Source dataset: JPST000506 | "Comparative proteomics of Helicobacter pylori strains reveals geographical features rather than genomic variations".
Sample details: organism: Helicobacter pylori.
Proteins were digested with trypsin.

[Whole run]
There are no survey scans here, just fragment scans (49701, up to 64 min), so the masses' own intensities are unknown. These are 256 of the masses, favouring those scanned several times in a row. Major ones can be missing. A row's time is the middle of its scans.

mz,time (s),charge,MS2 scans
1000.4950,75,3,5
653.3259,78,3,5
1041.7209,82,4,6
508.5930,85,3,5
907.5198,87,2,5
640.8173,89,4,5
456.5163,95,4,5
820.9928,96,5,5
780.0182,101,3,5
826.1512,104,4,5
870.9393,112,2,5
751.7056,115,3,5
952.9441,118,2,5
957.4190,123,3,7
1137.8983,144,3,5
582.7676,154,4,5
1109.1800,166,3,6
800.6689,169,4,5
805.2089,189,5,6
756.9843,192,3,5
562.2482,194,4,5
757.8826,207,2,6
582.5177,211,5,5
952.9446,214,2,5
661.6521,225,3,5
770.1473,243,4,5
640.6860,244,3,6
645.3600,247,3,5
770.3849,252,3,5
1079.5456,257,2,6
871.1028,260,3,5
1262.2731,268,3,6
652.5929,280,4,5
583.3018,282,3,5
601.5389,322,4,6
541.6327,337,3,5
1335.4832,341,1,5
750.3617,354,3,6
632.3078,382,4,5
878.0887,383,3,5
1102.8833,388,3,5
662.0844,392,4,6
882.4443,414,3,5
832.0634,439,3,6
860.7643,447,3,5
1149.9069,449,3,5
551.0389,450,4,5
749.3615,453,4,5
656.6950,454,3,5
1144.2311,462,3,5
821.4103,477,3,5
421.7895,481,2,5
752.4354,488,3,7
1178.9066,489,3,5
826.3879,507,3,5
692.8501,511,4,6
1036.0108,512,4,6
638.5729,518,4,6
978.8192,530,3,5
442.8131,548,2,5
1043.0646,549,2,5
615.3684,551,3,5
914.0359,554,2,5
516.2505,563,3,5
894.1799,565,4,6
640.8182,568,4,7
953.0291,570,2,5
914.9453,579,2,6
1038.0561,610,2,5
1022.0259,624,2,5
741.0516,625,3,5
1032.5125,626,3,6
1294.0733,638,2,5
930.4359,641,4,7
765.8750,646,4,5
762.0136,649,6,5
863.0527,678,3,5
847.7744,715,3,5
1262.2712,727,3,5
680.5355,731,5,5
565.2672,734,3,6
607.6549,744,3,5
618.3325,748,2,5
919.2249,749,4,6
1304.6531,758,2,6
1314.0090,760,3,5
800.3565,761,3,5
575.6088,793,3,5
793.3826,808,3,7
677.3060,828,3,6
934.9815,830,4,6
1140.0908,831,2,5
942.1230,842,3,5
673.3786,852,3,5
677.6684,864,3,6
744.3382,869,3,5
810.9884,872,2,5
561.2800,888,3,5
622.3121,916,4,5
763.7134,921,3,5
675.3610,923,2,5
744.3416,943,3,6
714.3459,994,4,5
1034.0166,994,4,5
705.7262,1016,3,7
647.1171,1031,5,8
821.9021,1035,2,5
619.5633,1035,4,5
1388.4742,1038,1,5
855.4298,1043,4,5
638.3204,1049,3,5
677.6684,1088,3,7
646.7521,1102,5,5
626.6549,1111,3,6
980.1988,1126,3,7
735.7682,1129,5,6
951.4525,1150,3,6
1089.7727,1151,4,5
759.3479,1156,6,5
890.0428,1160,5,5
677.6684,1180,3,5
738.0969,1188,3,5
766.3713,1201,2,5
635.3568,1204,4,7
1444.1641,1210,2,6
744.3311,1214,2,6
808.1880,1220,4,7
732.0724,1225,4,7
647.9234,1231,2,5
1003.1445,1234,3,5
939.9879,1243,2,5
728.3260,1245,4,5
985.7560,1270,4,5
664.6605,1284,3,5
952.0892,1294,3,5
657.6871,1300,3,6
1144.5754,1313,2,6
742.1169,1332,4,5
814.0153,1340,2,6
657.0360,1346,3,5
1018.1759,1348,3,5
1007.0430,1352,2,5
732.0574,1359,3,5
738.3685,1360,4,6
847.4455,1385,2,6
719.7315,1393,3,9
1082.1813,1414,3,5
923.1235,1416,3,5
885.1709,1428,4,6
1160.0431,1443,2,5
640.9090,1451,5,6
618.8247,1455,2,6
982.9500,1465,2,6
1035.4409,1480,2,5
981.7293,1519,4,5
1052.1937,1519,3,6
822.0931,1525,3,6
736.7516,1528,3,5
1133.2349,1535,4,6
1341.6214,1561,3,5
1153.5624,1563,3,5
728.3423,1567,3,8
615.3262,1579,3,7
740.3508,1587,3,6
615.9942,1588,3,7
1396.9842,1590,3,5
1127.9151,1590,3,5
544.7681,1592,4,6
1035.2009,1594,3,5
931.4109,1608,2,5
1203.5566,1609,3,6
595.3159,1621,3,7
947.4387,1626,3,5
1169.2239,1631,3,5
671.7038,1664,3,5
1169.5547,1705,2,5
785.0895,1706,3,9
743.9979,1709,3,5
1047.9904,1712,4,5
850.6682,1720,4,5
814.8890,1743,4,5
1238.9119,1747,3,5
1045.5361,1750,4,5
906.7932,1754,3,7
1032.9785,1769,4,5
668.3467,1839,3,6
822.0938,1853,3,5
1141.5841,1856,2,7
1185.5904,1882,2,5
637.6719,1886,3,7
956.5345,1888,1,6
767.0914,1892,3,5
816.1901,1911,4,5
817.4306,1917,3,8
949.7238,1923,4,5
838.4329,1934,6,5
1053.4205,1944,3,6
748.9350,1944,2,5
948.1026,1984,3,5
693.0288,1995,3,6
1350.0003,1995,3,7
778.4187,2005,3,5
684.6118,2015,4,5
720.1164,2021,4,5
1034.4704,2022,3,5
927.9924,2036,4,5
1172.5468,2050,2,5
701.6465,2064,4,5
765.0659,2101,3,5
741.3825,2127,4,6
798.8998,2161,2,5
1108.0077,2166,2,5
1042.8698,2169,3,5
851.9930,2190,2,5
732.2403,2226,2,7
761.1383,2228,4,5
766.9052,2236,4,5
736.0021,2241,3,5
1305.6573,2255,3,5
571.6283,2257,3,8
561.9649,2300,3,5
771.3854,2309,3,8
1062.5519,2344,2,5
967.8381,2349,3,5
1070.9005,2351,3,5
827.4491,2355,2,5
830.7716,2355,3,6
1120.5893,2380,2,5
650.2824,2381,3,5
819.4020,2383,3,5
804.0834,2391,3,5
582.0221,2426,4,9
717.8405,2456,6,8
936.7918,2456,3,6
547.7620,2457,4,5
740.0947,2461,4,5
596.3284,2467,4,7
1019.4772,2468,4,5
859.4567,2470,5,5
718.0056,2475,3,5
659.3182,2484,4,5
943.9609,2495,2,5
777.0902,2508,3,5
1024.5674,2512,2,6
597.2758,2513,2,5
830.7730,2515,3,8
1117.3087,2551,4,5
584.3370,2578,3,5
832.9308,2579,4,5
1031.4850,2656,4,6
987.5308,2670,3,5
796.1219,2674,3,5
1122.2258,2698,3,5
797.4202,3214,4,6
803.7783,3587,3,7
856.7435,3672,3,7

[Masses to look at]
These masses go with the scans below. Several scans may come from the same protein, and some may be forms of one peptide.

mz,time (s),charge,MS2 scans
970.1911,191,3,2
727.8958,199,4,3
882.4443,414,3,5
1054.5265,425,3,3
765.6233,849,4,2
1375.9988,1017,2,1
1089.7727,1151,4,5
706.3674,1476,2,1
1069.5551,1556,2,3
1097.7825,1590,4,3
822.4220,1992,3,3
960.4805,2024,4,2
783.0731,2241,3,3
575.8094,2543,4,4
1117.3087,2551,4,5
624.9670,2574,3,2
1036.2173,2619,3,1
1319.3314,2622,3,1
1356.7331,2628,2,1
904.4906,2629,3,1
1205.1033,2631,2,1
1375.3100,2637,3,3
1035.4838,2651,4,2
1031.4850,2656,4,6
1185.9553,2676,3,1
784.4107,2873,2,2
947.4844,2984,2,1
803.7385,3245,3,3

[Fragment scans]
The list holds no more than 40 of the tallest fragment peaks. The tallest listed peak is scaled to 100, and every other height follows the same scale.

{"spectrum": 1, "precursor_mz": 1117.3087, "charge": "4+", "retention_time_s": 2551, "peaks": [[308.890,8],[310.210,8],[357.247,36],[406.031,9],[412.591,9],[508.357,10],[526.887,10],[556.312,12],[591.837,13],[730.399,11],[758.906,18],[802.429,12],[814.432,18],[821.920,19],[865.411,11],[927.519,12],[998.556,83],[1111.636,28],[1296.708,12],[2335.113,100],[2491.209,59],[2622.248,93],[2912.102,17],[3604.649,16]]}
Candidate: IPVWVANFALANYGSGALMGVPAC(cam)DERDFEFANLYHIPIK
Probability: 60%
Protein: Leucine--tRNA ligase (leuS, P56457), if the peptide is right
Interpreted peaks: 2335.113 y19, 2622.248 y22, 998.556 b9, 2491.209 y21, 357.247 y3, 1111.636 b10, 1296.708 b12, 927.519 b8, 310.210 b3

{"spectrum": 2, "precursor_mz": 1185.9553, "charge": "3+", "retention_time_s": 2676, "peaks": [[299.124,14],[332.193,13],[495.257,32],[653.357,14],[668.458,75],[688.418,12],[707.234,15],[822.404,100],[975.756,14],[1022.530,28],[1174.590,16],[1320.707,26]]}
Candidate: LSVGLFGGIALAGTSWLNSEYVNLATVNNVYNAK
Probability: 60%
Protein: SabA N-terminal extracellular adhesion domain-containing protein (B0X41_03005, A0AB36KDY2), if the peptide is right
Interpreted peaks: 822.404 y7, 495.257 y4, 1022.530 y9, 1320.707 y12, 332.193 y3

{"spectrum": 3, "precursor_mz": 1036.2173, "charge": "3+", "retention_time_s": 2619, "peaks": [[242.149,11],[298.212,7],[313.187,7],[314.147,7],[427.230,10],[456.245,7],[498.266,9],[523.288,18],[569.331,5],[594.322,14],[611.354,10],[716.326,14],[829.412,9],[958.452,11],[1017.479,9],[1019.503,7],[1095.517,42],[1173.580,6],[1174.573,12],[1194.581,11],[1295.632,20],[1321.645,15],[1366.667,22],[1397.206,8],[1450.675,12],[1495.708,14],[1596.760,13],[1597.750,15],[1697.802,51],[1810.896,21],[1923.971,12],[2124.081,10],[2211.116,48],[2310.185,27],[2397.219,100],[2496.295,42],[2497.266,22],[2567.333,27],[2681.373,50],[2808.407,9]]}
Candidate: IQQGLGQKPLFNNKQEC(cam)WNFIISRGK picked at isotope +3
Probability: 35%
Protein: Uncharacterized protein (AA973_02840, A0A1A9H852), if the peptide is right
Interpreted peaks: 523.288 b5-NH3, 242.149 b2, 427.230 b4

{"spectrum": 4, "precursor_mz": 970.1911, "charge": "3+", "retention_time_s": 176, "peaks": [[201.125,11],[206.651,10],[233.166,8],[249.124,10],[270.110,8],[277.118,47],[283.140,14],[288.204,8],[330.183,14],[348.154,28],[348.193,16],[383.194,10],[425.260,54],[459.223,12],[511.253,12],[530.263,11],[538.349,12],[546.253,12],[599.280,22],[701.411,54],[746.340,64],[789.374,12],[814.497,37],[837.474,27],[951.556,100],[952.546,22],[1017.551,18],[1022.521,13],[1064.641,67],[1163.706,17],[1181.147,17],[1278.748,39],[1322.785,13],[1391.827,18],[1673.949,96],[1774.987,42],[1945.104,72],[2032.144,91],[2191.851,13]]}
Candidate: SLFEASEISGITPANLDVLHLYIHLR
Probability: 99%
Protein: tRNA uridine 5-carboxymethylaminomethyl modification enzyme MnmG (mnmG, A0A7K1NYV0)
Interpreted peaks: 951.556 y7, 1673.949 y14, 2032.144 y18, 1945.104 y17, 1064.641 y8, 746.340 b7-H2O, 701.411 y5, 425.260 y3, 277.118 internal-FE, 1774.987 y15, 1278.748 y10, 814.497 y6, 348.154 internal-FEA, 837.474 y14++, 1391.827 y11, 1181.147 y21++, 1163.706 y9, 348.193 b3, 283.140 internal-PAN, 330.183 b3-H2O, 459.223 b4-H2O, 538.349 y4, 511.253 internal-PANLD, 530.263 b5-H2O, 201.125 b2, 249.124 internal-FE-CO, 288.204 y2

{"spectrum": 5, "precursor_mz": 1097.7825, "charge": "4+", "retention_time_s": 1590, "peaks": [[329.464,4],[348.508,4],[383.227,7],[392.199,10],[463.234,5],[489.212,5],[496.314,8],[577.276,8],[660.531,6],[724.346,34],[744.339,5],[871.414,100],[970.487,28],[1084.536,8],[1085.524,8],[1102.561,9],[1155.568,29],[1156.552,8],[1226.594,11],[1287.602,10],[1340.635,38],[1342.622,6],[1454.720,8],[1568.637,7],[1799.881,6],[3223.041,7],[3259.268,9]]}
Candidate: ILSTIGSQTNYGTNTNFPNM(ox)QQQLTYLNAANVFFNAMNK picked at isotope +3
Probability: 80%
Protein: a variant or close relative of Adhesin (alpA, A0PAR6), if the peptide is right
Interpreted peaks: 871.414 y7, 1340.635 y12, 724.346 y6, 1155.568 y10, 970.487 y8, 1226.594 y11, 392.199 y3, 1084.536 y9, 577.276 y5, 463.234 y4

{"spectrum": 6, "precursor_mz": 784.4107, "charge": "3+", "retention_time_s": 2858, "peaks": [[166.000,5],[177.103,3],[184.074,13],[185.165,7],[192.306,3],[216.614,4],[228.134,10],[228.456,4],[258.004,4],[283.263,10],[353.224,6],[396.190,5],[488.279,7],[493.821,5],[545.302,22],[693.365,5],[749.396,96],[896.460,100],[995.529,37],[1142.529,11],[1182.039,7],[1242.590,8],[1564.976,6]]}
Candidate: no peptide assigned
Part of the spectrum fits: GVAANLEEDSVGVIVFGFGNNIK, charge 3, m/z 783.74; its peaks: 228.134 b3, 488.279 y4, 545.302 y5, 749.396 y7, 896.460 y8, 995.529 y9, 1142.529 b12

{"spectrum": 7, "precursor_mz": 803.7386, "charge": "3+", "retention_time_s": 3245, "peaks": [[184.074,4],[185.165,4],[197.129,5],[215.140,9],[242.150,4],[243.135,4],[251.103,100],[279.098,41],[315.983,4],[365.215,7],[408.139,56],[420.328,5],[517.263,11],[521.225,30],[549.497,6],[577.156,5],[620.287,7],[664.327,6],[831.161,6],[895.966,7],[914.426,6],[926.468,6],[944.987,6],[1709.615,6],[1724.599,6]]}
Candidate: DYEIVLQVGDTLHDFDALFAK
Probability: 45%
Also possible: DYEIVLQVGDTLHDFDAIFAK [45%]
Protein: 5'-nucleotidase, lipoprotein e(P4) family (HGK51_06145, A0ABD7CDB6)
Interpreted peaks (first sequence): 251.103 a2, 408.139 b3, 279.098 b2, 521.225 b4, 215.140 internal-TL, 365.215 y3, 620.287 b5, 926.468 y8, 944.987 y17++, 197.129 internal-TL-H2O, 242.150 internal-LQ, 243.135 internal-EI

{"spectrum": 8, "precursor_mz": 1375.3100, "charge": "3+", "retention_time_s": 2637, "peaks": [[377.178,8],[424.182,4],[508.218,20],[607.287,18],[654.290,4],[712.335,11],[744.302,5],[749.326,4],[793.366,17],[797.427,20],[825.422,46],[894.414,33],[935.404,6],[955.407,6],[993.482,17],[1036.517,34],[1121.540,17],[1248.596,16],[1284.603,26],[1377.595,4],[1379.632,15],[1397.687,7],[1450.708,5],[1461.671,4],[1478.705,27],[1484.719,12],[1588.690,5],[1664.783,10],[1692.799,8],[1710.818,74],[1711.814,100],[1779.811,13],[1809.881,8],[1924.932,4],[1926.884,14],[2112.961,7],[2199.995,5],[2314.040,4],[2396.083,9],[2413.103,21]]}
Candidate: RDPQTNLPNPDMVWDFWSNVPESLYQVTWVMSDR picked at isotope +1
Probability: 99%
Protein: a variant or close relative of Catalase (katA, P77872)
Interpreted peaks: 1711.814 y14 isotope, 1710.818 y14, 825.422 b7, 1036.517 b9, 894.414 y7, 1478.705 b13, 1284.603 y10, 2413.103 b20, 508.218 y4, 797.427 a7, 607.287 y5, 993.482 y8, 1121.540 y9, 793.366 y6, 1248.596 b11, 1379.632 b12, 1926.884 b16, 1779.811 b15, 1484.719 y12, 712.335 b6, 1664.783 b14, 2396.083 b20-NH3, 1692.799 y14-H2O, 1809.881 y15, 377.178 y3, 1397.687 y11, 2112.961 b17, 1450.708 a13, 2199.995 b18, 744.302 internal-PDMVWD, 424.182 internal-PNPD, 1461.671 b13-NH3, 2314.040 b19, 654.290 internal-PNPDMV

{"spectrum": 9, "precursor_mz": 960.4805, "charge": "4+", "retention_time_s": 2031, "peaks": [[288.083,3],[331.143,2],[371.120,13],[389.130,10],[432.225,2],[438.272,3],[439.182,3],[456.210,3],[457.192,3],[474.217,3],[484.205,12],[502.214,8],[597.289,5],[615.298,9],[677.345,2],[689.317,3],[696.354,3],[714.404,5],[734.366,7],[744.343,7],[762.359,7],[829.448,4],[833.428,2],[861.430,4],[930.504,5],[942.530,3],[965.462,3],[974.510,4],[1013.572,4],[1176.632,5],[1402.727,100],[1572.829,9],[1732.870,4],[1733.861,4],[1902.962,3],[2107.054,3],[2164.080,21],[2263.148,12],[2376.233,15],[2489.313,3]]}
Candidate: ETVTNLNNSIAHFGTQEQQIQQAENIADTLVHFK
Probability: 60%
Also possible: DGTSLVQKLQMVTQNASNLKVFGVSGDFDDAQNALK [5%]
Protein: a variant or close relative of SabA N-terminal extracellular adhesion domain-containing protein (B0X41_03005, A0AB36KDY2), if the peptide is right
Interpreted peaks (first sequence): 930.504 y8
Another precursor seems to contribute: DGDTILVGGFGLC(cam)GIPEYAIDYIYKK, charge 3, m/z 959.82; its peaks: 288.083 b3, 389.130 b4, 438.272 y3, 502.214 b5, 615.298 b6, 829.448 y6, 942.530 y7, 1013.572 y8, 1176.632 y9, 1402.727 y11, 1572.829 y13, 1732.870 y14, 1902.962 y16, 2107.054 y18, 2164.080 y19, 2263.148 y20, 2376.233 y21, 2489.313 y22

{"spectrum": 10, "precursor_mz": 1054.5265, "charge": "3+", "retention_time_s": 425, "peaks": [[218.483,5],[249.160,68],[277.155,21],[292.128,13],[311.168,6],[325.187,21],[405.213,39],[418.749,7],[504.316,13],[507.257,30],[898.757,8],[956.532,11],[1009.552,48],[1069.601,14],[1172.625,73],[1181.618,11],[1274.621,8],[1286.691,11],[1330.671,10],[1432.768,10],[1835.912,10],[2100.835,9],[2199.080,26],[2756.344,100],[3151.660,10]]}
Candidate: LYQPLNAYSYNSDSLFLYDFSRPFIK
Probability: 90%
Protein: tRNA1(Val) (Adenine(37)-N6)-methyltransferase (RGC63_00960, A0AAW9KTC4)
Interpreted peaks: 1172.625 y9, 249.160 a2, 1009.552 y8, 405.213 b3, 2199.080 y18, 277.155 b2, 325.187 internal-PLN, 292.128 internal-YQ, 504.316 y4, 1330.671 y22++, 1432.768 y11

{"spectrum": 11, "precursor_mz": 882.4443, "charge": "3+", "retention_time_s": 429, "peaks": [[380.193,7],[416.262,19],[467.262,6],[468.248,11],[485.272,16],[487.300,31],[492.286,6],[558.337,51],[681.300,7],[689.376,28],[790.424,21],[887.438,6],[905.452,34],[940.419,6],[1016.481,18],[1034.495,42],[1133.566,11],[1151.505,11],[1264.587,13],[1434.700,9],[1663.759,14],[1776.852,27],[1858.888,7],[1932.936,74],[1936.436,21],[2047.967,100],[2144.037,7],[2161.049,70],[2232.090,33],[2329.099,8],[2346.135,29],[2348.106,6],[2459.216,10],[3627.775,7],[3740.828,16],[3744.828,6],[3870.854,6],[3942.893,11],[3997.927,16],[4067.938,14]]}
Candidate: SVLNAIDGVINDGIIHDEYDIMTK
Probability: 99%
Protein: Restriction endonuclease (RGC53_05350, A0AAW8XEG7)
Interpreted peaks: 2047.967 y18, 1932.936 y17, 2161.049 y19, 2232.090 y20, 2346.135 y21, 1776.852 y15, 485.272 b5, 1663.759 y14, 1264.587 y10, 1151.505 y9, 468.248 b5-NH3, 2459.216 y22, 1434.700 y12, 2329.099 y21-NH3, 2144.037 y19-NH3, 492.286 y4, 467.262 b5-H2O

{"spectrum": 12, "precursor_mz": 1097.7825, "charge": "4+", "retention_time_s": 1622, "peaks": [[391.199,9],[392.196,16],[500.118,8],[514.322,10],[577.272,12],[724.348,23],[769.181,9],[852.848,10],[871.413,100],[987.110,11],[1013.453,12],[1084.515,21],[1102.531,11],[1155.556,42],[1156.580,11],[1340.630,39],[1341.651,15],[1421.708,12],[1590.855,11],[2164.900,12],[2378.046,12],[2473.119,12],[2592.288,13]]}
Candidate: ILSTIGSQTNYGTNTNFPNM(ox)QQQLTYLNAANVFFNAMNK picked at isotope +3
Probability: 55%
Protein: a variant or close relative of Adhesin (alpA, A0PAR6), if the peptide is right
Interpreted peaks: 871.413 y7, 1155.556 y10, 1340.630 y12, 724.348 y6, 1084.515 y9, 392.196 y3, 577.272 y5, 391.199 internal-YLN

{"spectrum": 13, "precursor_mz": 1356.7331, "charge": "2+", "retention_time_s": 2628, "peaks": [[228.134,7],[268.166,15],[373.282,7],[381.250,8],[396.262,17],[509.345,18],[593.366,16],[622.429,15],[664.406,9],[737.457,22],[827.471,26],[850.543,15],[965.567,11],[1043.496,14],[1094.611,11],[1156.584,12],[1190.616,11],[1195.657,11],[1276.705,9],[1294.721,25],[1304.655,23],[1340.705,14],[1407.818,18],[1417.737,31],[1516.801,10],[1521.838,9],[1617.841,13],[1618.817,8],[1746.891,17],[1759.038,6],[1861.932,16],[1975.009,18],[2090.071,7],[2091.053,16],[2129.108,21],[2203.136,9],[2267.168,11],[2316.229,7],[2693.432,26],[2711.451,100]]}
Candidate: KPAVILDLDETVLNTFDYAGYLIK picked at isotope +1
Probability: 99%
Protein: 5'-nucleotidase, lipoprotein e(P4) family (HGK51_06145, A0ABD7CDB6)
Interpreted peaks: 2711.451 prec, 1417.737 y12, 827.471 y7, 1294.721 b12, 1304.655 y11, 737.457 b7, 509.345 b5, 1975.009 y17, 1407.818 b13, 1746.891 y15, 396.262 b4, 593.366 y5, 1861.932 y16, 622.429 b6, 268.166 internal-PAV, 850.543 b8, 1617.841 y14, 1195.657 b11, 965.567 b9, 1094.611 b10, 1190.616 y10, 1516.801 y13, 1276.705 b12-H2O, 2203.136 y19, 664.406 y6, 1521.838 b14, 381.250 internal-PAVI, 2316.229 y20, 373.282 y3, 2090.071 y18, 228.134 internal-LN

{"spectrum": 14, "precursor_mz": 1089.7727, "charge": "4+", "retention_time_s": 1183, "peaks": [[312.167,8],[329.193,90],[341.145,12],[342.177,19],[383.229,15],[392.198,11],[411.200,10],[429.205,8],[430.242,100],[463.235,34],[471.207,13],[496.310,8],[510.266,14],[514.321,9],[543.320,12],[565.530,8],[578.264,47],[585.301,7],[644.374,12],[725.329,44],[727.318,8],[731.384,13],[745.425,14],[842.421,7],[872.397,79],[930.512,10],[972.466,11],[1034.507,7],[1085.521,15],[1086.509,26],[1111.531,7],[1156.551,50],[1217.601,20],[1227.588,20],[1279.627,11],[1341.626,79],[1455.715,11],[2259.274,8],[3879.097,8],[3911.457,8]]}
Candidate: VLSTIGSQTNYGTNTNFPNMQQQLTYLNAANVFFN(deam)AMNK
Probability: 90%
Protein: a variant or close relative of Adhesin (alpA, A0PAR6)
Interpreted peaks: 1341.626 y12, 872.397 y7, 1156.551 y10, 578.264 y5, 725.329 y6, 463.235 y4, 1227.588 y11, 1085.521 y9, 383.229 b4-H2O, 471.207 internal-PNMQ, 1279.627 y22++, 392.198 y3, 514.321 b5, 727.318 internal-PNMQQQ, 496.310 b5-H2O

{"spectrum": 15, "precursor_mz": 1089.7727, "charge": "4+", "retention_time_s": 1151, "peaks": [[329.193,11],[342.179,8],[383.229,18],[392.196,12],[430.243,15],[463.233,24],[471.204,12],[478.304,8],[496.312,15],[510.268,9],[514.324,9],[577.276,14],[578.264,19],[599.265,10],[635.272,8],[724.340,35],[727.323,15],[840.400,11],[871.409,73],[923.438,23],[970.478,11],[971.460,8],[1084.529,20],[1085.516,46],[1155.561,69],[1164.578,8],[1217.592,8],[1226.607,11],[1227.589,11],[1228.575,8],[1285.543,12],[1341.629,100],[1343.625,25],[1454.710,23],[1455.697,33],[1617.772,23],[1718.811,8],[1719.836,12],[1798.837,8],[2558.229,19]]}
Same precursor as scan 14. A modification may sit on another residue here, which would move the fragments between the two sites. Recurring here: that scan's b5, y3, y4 and y12.
Candidate: VLSTIGSQTNYGTNTNFPNMQQQLTYLN(deam)AANVFFNAMNK
Probability: 85%
Protein: a variant or close relative of Adhesin (alpA, A0PAR6)
Interpreted peaks: 1341.629 y12, 871.409 y7, 1155.561 y10, 1085.516 prec-NH3++++, 724.340 y6, 463.233 y4, 1617.772 y14, 1454.710 y13, 1084.529 y9, 2558.229 y22, 383.229 b4-H2O, 727.323 internal-PNMQQQ, 496.312 b5-H2O, 577.276 y5, 392.196 y3, 471.204 internal-PNMQ, 970.478 y8, 1226.607 y11, 599.265 internal-PNMQQ, 514.324 b5, 1164.578 b11, 1718.811 y15, 1798.837 b17

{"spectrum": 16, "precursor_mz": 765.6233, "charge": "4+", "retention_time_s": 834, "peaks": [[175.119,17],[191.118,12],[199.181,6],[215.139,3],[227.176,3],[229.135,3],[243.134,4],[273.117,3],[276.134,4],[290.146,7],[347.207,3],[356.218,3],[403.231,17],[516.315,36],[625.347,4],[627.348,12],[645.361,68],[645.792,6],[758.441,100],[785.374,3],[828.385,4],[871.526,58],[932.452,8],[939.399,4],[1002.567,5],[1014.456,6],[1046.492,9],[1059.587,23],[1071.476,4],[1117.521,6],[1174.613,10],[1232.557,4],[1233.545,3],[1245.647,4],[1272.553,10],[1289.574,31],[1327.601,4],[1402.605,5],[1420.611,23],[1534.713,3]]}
Candidate: AFNPYKDANFAQSMFANARAQAEILN(deam)R
Probability: 60%
Protein: Outer membrane protein (C2842_00145, A0AAC8MZ80), if the peptide is right
Interpreted peaks: 645.361 y5, 516.315 y4, 175.119 y1, 403.231 y3, 191.118 a2, 627.348 y5-H2O, 290.146 y2, 273.117 y2-NH3, 356.218 internal-EIL

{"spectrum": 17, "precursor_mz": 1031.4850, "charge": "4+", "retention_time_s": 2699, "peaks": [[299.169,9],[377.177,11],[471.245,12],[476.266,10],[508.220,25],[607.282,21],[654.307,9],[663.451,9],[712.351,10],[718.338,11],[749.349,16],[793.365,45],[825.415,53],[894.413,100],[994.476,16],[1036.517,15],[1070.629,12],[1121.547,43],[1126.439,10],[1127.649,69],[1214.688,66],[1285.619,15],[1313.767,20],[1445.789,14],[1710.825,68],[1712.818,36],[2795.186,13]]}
Candidate: RDPQTNLPNPDMVWDFWSNVPESLYQVTWVMSDR
Probability: 90%
Protein: a variant or close relative of Catalase (katA, P77872)
Interpreted peaks: 894.413 y7, 1710.825 y14, 825.415 b7, 793.365 y6, 1121.547 y9, 508.220 y4, 607.282 y5, 1036.517 b9, 377.177 y3, 718.338 internal-PESLYQ, 712.351 b6
Another precursor seems to contribute: DLIEFMVSGPVVVMVLEGK, charge 2, m/z 1031.55; its peaks: 471.245 b4, 749.349 b6, 1070.629 y10, 1127.649 y11, 1214.688 y12

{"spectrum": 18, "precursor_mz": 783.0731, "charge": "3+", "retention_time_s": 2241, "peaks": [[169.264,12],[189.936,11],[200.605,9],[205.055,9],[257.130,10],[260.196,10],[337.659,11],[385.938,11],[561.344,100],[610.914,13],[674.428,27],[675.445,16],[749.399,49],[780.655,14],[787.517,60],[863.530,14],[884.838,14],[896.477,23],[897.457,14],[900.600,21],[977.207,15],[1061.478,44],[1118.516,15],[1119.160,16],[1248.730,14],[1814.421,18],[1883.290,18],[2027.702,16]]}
Candidate: SSFC(cam)ITHEVGAEEILLGMLLK
Probability: 90%
Protein: NADH-quinone oxidoreductase subunit G (F7218_03820, A0A7K1P0K7)
Interpreted peaks: 561.344 y5, 787.517 y7, 1061.478 b9, 674.428 y6, 900.600 y8, 1118.516 b10, 260.196 y2

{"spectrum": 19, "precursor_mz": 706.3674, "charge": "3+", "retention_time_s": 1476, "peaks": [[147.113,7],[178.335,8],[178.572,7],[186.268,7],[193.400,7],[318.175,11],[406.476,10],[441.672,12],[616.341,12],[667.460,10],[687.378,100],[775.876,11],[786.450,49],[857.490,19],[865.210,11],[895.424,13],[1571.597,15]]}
Candidate: QDELLLEAFNSAVAANIGNK
Probability: 90%
Protein: Adhesin (alpA, A0PAR6)
Interpreted peaks: 687.378 y7, 786.450 y8, 857.490 y9, 895.424 b8-NH3, 616.341 y6, 318.175 y3, 147.113 y1

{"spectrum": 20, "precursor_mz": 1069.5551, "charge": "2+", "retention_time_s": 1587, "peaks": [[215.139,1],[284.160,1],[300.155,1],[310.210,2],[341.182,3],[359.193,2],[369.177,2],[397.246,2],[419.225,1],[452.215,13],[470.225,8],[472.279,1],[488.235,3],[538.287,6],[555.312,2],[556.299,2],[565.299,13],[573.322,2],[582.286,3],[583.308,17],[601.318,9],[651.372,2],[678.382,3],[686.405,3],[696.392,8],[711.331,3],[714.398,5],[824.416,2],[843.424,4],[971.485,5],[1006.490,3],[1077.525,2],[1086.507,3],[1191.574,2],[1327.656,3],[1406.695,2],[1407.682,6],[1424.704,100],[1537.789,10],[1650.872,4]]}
Candidate: EGSLTLIPGALDFLEYANSK
Probability: 99%
Protein: 5'-nucleotidase, lipoprotein e(P4) family (HGK51_06145, A0ABD7CDB6)
Interpreted peaks: 1424.704 y13, 583.308 b6-H2O, 1537.789 y14, 601.318 b6, 470.225 b5-H2O, 696.392 b7-H2O, 1407.682 y13-NH3, 971.485 y8, 714.398 b7, 1650.872 y15, 711.331 y6, 488.235 b5, 582.286 y5, 1327.656 y12, 686.405 a7, 1086.507 y9, 369.177 b4-H2O, 824.416 y7, 573.322 a6, 359.193 internal-GSLT, 1406.695 y13-H2O, 215.139 internal-LT, 419.225 y4, 300.155 internal-ALD

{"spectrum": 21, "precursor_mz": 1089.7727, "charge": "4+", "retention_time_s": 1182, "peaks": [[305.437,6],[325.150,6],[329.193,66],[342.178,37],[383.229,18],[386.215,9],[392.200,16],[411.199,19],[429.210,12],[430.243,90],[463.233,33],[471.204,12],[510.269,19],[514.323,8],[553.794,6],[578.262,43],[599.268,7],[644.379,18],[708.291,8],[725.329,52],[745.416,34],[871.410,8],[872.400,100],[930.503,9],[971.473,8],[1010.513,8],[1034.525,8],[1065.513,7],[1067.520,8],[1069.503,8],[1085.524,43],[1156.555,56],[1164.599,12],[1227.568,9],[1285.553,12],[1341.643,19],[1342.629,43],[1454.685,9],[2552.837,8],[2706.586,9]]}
Same precursor as scan 14 and at about the same time. Shared peaks include scan 14's y4, y5, y6, y7, y9, y10, y11 and y12.
Candidate: VLSTIGSQTNYGTNTNFPNMQQQLTYLNAANVFFN(deam)AMNK
Probability: 90%
Protein: a variant or close relative of Adhesin (alpA, A0PAR6)
Interpreted peaks: 872.400 y7, 1156.555 y10, 725.329 y6, 578.262 y5, 1085.524 y9, 463.233 y4, 1341.643 y12, 383.229 b4-H2O, 392.200 y3, 1164.599 b11, 471.204 internal-PNMQ, 1454.685 y13, 1227.568 y11, 971.473 y8, 708.291 y6-NH3, 514.323 b5

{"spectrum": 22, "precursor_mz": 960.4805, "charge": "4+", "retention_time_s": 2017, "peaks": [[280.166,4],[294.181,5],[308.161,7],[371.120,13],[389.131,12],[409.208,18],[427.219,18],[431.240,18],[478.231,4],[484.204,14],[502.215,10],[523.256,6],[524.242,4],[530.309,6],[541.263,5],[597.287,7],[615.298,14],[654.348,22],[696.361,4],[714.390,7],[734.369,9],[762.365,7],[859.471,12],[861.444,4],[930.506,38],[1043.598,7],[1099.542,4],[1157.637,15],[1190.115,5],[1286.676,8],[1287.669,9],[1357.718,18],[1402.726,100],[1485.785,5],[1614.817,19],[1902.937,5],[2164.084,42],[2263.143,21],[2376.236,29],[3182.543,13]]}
Candidate: ETVTNLNNSIAHFGTQEQQIQQAENIADTLVHFK
Probability: 90%
Protein: a variant or close relative of SabA N-terminal extracellular adhesion domain-containing protein (B0X41_03005, A0AB36KDY2)
Interpreted peaks: 930.506 y8, 431.240 y3, 1357.718 y12, 1157.637 y10, 859.471 y7, 1287.669 y11 isotope, 1286.676 y11, 1043.598 y9, 530.309 y4, 294.181 y2, 1485.785 y13
Another precursor seems to contribute: DGDTILVGGFGLC(cam)GIPEYAIDYIYKK, charge 3, m/z 959.82; its peaks: 389.131 b4, 502.215 b5, 615.298 b6, 1402.726 y11, 2164.084 y19, 2263.143 y20, 2376.236 y21

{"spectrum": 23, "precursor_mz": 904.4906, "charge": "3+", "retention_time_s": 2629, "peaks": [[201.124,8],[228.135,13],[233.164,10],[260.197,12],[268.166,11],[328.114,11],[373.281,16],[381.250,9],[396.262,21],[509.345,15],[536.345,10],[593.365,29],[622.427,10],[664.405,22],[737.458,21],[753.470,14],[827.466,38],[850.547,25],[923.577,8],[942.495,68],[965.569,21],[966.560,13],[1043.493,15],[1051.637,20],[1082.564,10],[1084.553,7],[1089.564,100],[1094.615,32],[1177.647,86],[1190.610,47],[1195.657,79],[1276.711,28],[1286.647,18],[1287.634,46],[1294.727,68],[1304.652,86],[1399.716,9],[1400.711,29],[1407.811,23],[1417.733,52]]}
Candidate: KPAVILDLDETVLNTFDYAGYLIK
Probability: 99%
Protein: 5'-nucleotidase, lipoprotein e(P4) family (HGK51_06145, A0ABD7CDB6)
Interpreted peaks: 1089.564 y9, 1177.647 b11-H2O, 1304.652 y11, 1195.657 b11, 942.495 y8, 1294.727 b12, 1417.733 y12, 1190.610 y10, 1287.634 y11-NH3, 827.466 y7, 1094.615 b10, 593.365 y5, 1400.711 y12-NH3, 1276.711 b12-H2O, 850.547 b8, 1407.811 b13, 664.405 y6, 737.458 b7, 396.262 b4, 965.569 b9, 1286.647 y11-H2O, 373.281 y3, 509.345 b5, 228.135 internal-LN, 260.197 y2, 268.166 internal-PAV, 622.427 b6, 536.345 y4, 381.250 internal-PAVI, 1399.716 y12-H2O, 201.124 internal-TV

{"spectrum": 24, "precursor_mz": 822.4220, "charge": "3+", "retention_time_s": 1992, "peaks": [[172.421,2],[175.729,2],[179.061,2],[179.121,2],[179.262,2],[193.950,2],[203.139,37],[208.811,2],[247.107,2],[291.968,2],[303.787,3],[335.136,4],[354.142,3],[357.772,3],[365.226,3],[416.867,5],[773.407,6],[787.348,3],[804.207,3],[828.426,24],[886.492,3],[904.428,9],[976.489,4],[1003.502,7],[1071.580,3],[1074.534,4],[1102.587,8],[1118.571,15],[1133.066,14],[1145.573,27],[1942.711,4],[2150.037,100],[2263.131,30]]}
Candidate: NGYLYHGVVAAFAESLREN(deam)GIAL
Probability: 85%
Protein: Large ribosomal subunit protein uL18 (rplR, P56043)
Interpreted peaks: 2150.037 b20, 203.139 y2, 2263.131 b21, 1145.573 b11, 904.428 b8, 1102.587 y10, 1003.502 b9, 773.407 y7, 335.136 b3, 1074.534 b10, 886.492 y8, 787.348 b7-H2O

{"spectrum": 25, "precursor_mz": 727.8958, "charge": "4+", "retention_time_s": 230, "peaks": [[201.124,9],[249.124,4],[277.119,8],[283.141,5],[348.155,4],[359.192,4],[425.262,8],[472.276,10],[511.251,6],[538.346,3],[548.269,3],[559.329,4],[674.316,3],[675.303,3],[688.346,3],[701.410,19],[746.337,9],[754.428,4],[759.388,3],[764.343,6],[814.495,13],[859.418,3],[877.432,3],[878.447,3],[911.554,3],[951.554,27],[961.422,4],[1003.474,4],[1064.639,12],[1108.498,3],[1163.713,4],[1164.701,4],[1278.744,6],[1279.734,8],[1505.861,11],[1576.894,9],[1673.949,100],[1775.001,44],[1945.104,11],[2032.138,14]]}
The same neutral mass as scan 4, at another charge. Recurring here: that scan's y7, y8, y9, y10, y14, y15, y17 and y18.
Candidate: SLFEASEISGITPANLDVLHLYIHLR
Probability: 99%
Protein: tRNA uridine 5-carboxymethylaminomethyl modification enzyme MnmG (mnmG, A0A7K1NYV0)
Interpreted peaks: 1673.949 y14, 1775.001 y15, 951.554 y7, 701.410 y5, 2032.138 y18, 814.495 y6, 1064.639 y8, 1945.104 y17, 1505.861 y12, 746.337 b7-H2O, 1576.894 y13, 201.124 b2, 277.119 internal-FE, 425.262 y3, 1278.744 y10, 511.251 internal-PANLD, 764.343 b7, 283.141 internal-PAN, 1163.713 y9, 348.155 internal-FEA, 249.124 internal-FE-CO, 1003.474 b10-H2O, 359.192 internal-SGIT, 538.346 y4, 548.269 b5, 859.418 b8-H2O, 877.432 b8

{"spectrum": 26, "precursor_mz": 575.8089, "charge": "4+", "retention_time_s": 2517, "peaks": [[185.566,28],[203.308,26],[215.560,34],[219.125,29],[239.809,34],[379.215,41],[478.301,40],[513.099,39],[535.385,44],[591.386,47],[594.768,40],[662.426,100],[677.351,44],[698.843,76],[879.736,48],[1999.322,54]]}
Candidate: IAMLSSHHIYAGDELAILFAK
Probability: 60%
Protein: Phospho-sugar mutase (BB451_06570, A0AB73QKW8), if the peptide is right
Interpreted peaks: 662.426 y6, 698.843 b13++, 591.386 y5, 478.301 y4

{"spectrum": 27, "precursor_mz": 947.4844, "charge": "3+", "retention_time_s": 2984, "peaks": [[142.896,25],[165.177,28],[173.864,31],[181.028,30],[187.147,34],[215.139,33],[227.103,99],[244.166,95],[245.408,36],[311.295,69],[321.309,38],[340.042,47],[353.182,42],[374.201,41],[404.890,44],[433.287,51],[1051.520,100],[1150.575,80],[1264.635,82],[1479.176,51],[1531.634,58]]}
Candidate: no reliable match

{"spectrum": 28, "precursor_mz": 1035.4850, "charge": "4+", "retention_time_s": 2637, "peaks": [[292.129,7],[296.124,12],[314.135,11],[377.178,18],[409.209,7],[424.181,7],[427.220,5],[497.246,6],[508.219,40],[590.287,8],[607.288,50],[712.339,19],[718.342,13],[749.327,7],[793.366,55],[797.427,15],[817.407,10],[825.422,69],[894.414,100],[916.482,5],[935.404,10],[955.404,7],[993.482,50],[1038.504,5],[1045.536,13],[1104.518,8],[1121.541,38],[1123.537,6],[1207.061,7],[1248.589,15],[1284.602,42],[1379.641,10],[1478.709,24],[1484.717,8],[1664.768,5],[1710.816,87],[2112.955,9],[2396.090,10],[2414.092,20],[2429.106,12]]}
Candidate: RDPQTNLPNPDM(ox)VWDFWSNVPESLYQVTWVMSDR
Probability: 40%
Also possible: RDPQTNLPNPDMVWDFW(ox)SNVPESLYQVTWVMSDR [25%]; RDPQTNLPNPDMVW(ox)DFWSNVPESLYQVTWVMSDR [20%]
Protein: a variant or close relative of Catalase (katA, P77872)
Interpreted peaks (first sequence): 894.414 y7, 1710.816 y14, 825.422 b7, 793.366 y6, 993.482 y8, 607.288 y5, 1284.602 y10, 508.219 y4, 1121.541 y9, 712.339 b6, 377.178 y3, 797.427 a7, 1248.589 b11, 718.342 internal-PESLYQ, 2429.106 b20, 296.124 internal-PES-H2O, 314.135 internal-PES, 1484.717 y12, 1104.518 y9-NH3, 424.181 internal-PNPD, 292.129 internal-YQ, 497.246 b4, 1664.768 b28-H2O++, 427.220 internal-PESL

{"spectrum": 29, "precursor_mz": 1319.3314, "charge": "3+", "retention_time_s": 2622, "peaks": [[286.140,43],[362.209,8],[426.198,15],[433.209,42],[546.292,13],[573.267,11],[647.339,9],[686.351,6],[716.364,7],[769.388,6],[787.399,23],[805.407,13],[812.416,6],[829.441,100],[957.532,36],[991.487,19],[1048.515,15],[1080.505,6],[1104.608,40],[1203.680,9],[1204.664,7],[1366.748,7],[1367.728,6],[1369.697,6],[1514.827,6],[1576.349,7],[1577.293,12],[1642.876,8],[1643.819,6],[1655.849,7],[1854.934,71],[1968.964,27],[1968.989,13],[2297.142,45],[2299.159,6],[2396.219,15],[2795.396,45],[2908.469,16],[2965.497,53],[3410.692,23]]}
Candidate: DAVFITSAWGLGENVVGGTINPDEFYVFKPTLEQNK
Probability: 99%
Protein: Phosphoenolpyruvate synthase (ppsA, Q9ZMV4)
Interpreted peaks: 829.441 y7, 1854.934 y15, 2965.497 y27, 2795.396 y25, 2297.142 y20, 286.140 b3, 433.209 b4, 1104.608 y9, 957.532 y8, 1968.964 y16, 3410.692 y31, 787.399 b8-H2O, 991.487 b9, 2908.469 y26, 2396.219 y21, 1048.515 b10, 546.292 b5, 805.407 b8, 647.339 b6, 1203.680 y10, 362.209 internal-FIT, 1366.748 y11, 716.364 b7-H2O, 812.416 y7-NH3, 1369.697 y24++

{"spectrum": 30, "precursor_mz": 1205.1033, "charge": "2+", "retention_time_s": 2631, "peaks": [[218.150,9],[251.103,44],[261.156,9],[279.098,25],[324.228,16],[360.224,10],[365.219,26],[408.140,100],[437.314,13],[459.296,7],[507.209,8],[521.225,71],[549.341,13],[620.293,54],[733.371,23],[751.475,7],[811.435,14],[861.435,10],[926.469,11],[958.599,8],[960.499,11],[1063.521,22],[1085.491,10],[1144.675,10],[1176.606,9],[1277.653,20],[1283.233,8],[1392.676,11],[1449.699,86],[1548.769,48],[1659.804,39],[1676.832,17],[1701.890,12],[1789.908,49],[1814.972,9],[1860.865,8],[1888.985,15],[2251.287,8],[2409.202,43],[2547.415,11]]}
Candidate: DYEIVLQVGDTLHDFDALFAK
Probability: 50%
Also possible: DYEIVLQVGDTLHDFDAIFAK [50%]
Protein: 5'-nucleotidase, lipoprotein e(P4) family (HGK51_06145, A0ABD7CDB6)
Interpreted peaks (first sequence): 408.140 b3, 1449.699 y13, 521.225 b4, 620.293 b5, 1789.908 y16, 1548.769 y14, 251.103 a2, 2409.202 prec, 1659.804 y15-NH3, 365.219 y3, 279.098 b2, 733.371 b6, 1063.521 y9, 1277.653 y11, 1676.832 y15, 1888.985 y17, 811.435 y7, 549.341 y5, 926.469 y8, 1392.676 y12, 960.499 b8, 861.435 b7, 1176.606 y10, 218.150 y2, 1860.865 b16

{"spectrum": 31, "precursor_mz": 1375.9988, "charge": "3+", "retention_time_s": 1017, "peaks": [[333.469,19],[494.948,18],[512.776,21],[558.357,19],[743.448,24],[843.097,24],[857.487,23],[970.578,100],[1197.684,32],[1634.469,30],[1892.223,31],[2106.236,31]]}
Candidate: DGTSGASGATGSNGQTYSQNAIQYLQDQQNILNNAANLLK
Probability: 60%
Protein: Adhesin (alpA, A0PAR6), if the peptide is right
Interpreted peaks: 970.578 y9, 1197.684 y11, 743.448 y7, 857.487 y8, 558.357 y5

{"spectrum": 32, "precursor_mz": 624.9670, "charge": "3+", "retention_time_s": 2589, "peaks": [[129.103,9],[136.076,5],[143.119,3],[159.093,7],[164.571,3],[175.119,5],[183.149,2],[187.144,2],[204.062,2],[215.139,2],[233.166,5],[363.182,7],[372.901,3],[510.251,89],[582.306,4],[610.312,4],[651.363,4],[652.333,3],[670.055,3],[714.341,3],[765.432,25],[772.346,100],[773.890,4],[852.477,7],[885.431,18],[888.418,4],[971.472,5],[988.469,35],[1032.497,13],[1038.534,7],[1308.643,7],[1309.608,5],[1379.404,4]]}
Candidate: VNNTHFQFLFDFGMR
Probability: 90%
Protein: Adhesin (alpA, A0PAR6)
Interpreted peaks: 772.346 y6, 510.251 y4, 988.469 b8, 885.431 y7, 1032.497 y8, 363.182 y3, 175.119 y1

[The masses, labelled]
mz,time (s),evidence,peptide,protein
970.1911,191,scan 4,SLFEASEISGITPANLDVLHLYIHLR,mnmG
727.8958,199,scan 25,SLFEASEISGITPANLDVLHLYIHLR,mnmG
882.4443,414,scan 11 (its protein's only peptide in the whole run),SVLNAIDGVINDGIIHDEYDIMTK,Restriction endonuclease (A0AAW8XEG7) (rests on one peptide)
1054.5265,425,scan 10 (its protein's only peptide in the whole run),LYQPLNAYSYNSDSLFLYDFSRPFIK,tRNA1(Val) (Adenine(37)-N6)-methyltransferase (A0AAW9KTC4) (rests on one peptide)
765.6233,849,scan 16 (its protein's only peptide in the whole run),AFNPYKDANFAQSMFANARAQAEILN(deam)R (uncertain),"Outer membrane protein (A0AAC8MZ80), if the peptide is right (rests on one peptide)"
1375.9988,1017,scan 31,DGTSGASGATGSNGQTYSQNAIQYLQDQQNILNNAANLLK (uncertain),"alpA, if the peptide is right"
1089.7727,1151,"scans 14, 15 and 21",VLSTIGSQTNYGTNTNFPNMQQQLTYLNAANVFFN(deam)AMNK,a variant or close relative of alpA
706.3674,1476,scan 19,QDELLLEAFNSAVAANIGNK,alpA
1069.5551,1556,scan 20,EGSLTLIPGALDFLEYANSK,"5'-nucleotidase, lipoprotein e(P4) family (A0ABD7CDB6)"
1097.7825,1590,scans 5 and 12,ILSTIGSQTNYGTNTNFPNM(ox)QQQLTYLNAANVFFNAMNK picked at isotope +3 (uncertain),"a variant or close relative of alpA, if the peptide is right"
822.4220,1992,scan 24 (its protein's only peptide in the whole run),NGYLYHGVVAAFAESLREN(deam)GIAL,rplR (rests on one peptide)
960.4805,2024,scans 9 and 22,ETVTNLNNSIAHFGTQEQQIQQAENIADTLVHFK,a variant or close relative of SabA N-terminal extracellular adhesion domain-containing protein (A0AB36KDY2)
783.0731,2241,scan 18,SSFC(cam)ITHEVGAEEILLGMLLK,NADH-quinone oxidoreductase subunit G (A0A7K1P0K7)
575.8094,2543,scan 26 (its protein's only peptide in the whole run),IAMLSSHHIYAGDELAILFAK (uncertain),"Phospho-sugar mutase (A0AB73QKW8), if the peptide is right (rests on one peptide)"
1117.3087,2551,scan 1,IPVWVANFALANYGSGALMGVPAC(cam)DERDFEFANLYHIPIK (uncertain),"leuS, if the peptide is right"
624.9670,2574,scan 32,VNNTHFQFLFDFGMR,alpA
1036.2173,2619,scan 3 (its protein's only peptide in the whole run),IQQGLGQKPLFNNKQEC(cam)WNFIISRGK picked at isotope +3 (only a guess),"Uncharacterized protein (A0A1A9H852), if the peptide is right (rests on one peptide)"
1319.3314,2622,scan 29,DAVFITSAWGLGENVVGGTINPDEFYVFKPTLEQNK,ppsA
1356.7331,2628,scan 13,KPAVILDLDETVLNTFDYAGYLIK picked at isotope +1,"5'-nucleotidase, lipoprotein e(P4) family (A0ABD7CDB6)"
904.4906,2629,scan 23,KPAVILDLDETVLNTFDYAGYLIK,"5'-nucleotidase, lipoprotein e(P4) family (A0ABD7CDB6)"
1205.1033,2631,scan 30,DYEIVLQVGDTLHDFDALFAK (I or L uncertain),"5'-nucleotidase, lipoprotein e(P4) family (A0ABD7CDB6)"
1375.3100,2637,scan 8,RDPQTNLPNPDMVWDFWSNVPESLYQVTWVMSDR picked at isotope +1,a variant or close relative of katA
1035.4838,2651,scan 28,RDPQTNLPNPDM(ox)VWDFWSNVPESLYQVTWVMSDR (site uncertain),a variant or close relative of katA
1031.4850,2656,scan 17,RDPQTNLPNPDMVWDFWSNVPESLYQVTWVMSDR,a variant or close relative of katA
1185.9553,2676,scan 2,LSVGLFGGIALAGTSWLNSEYVNLATVNNVYNAK (uncertain),"SabA N-terminal extracellular adhesion domain-containing protein (A0AB36KDY2), if the peptide is right"
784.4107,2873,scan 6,no label,-
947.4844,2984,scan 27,no label,-
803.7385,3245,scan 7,DYEIVLQVGDTLHDFDALFAK (I or L uncertain),"5'-nucleotidase, lipoprotein e(P4) family (A0ABD7CDB6)"

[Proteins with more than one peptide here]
- Scans 7, 13, 20, 23 and 30: 3 peptides of 5'-nucleotidase, lipoprotein e(P4) family (HGK51_06145, A0ABD7CDB6). These scans cover residues 67-90, 106-125 and 179-199 of its 245 residues.
- Scans 14, 15, 19, 21 and 32: 3 peptides of Adhesin (alpA, A0PAR6) or of its close relatives. Scans 5, 12 and 31 may belong here too.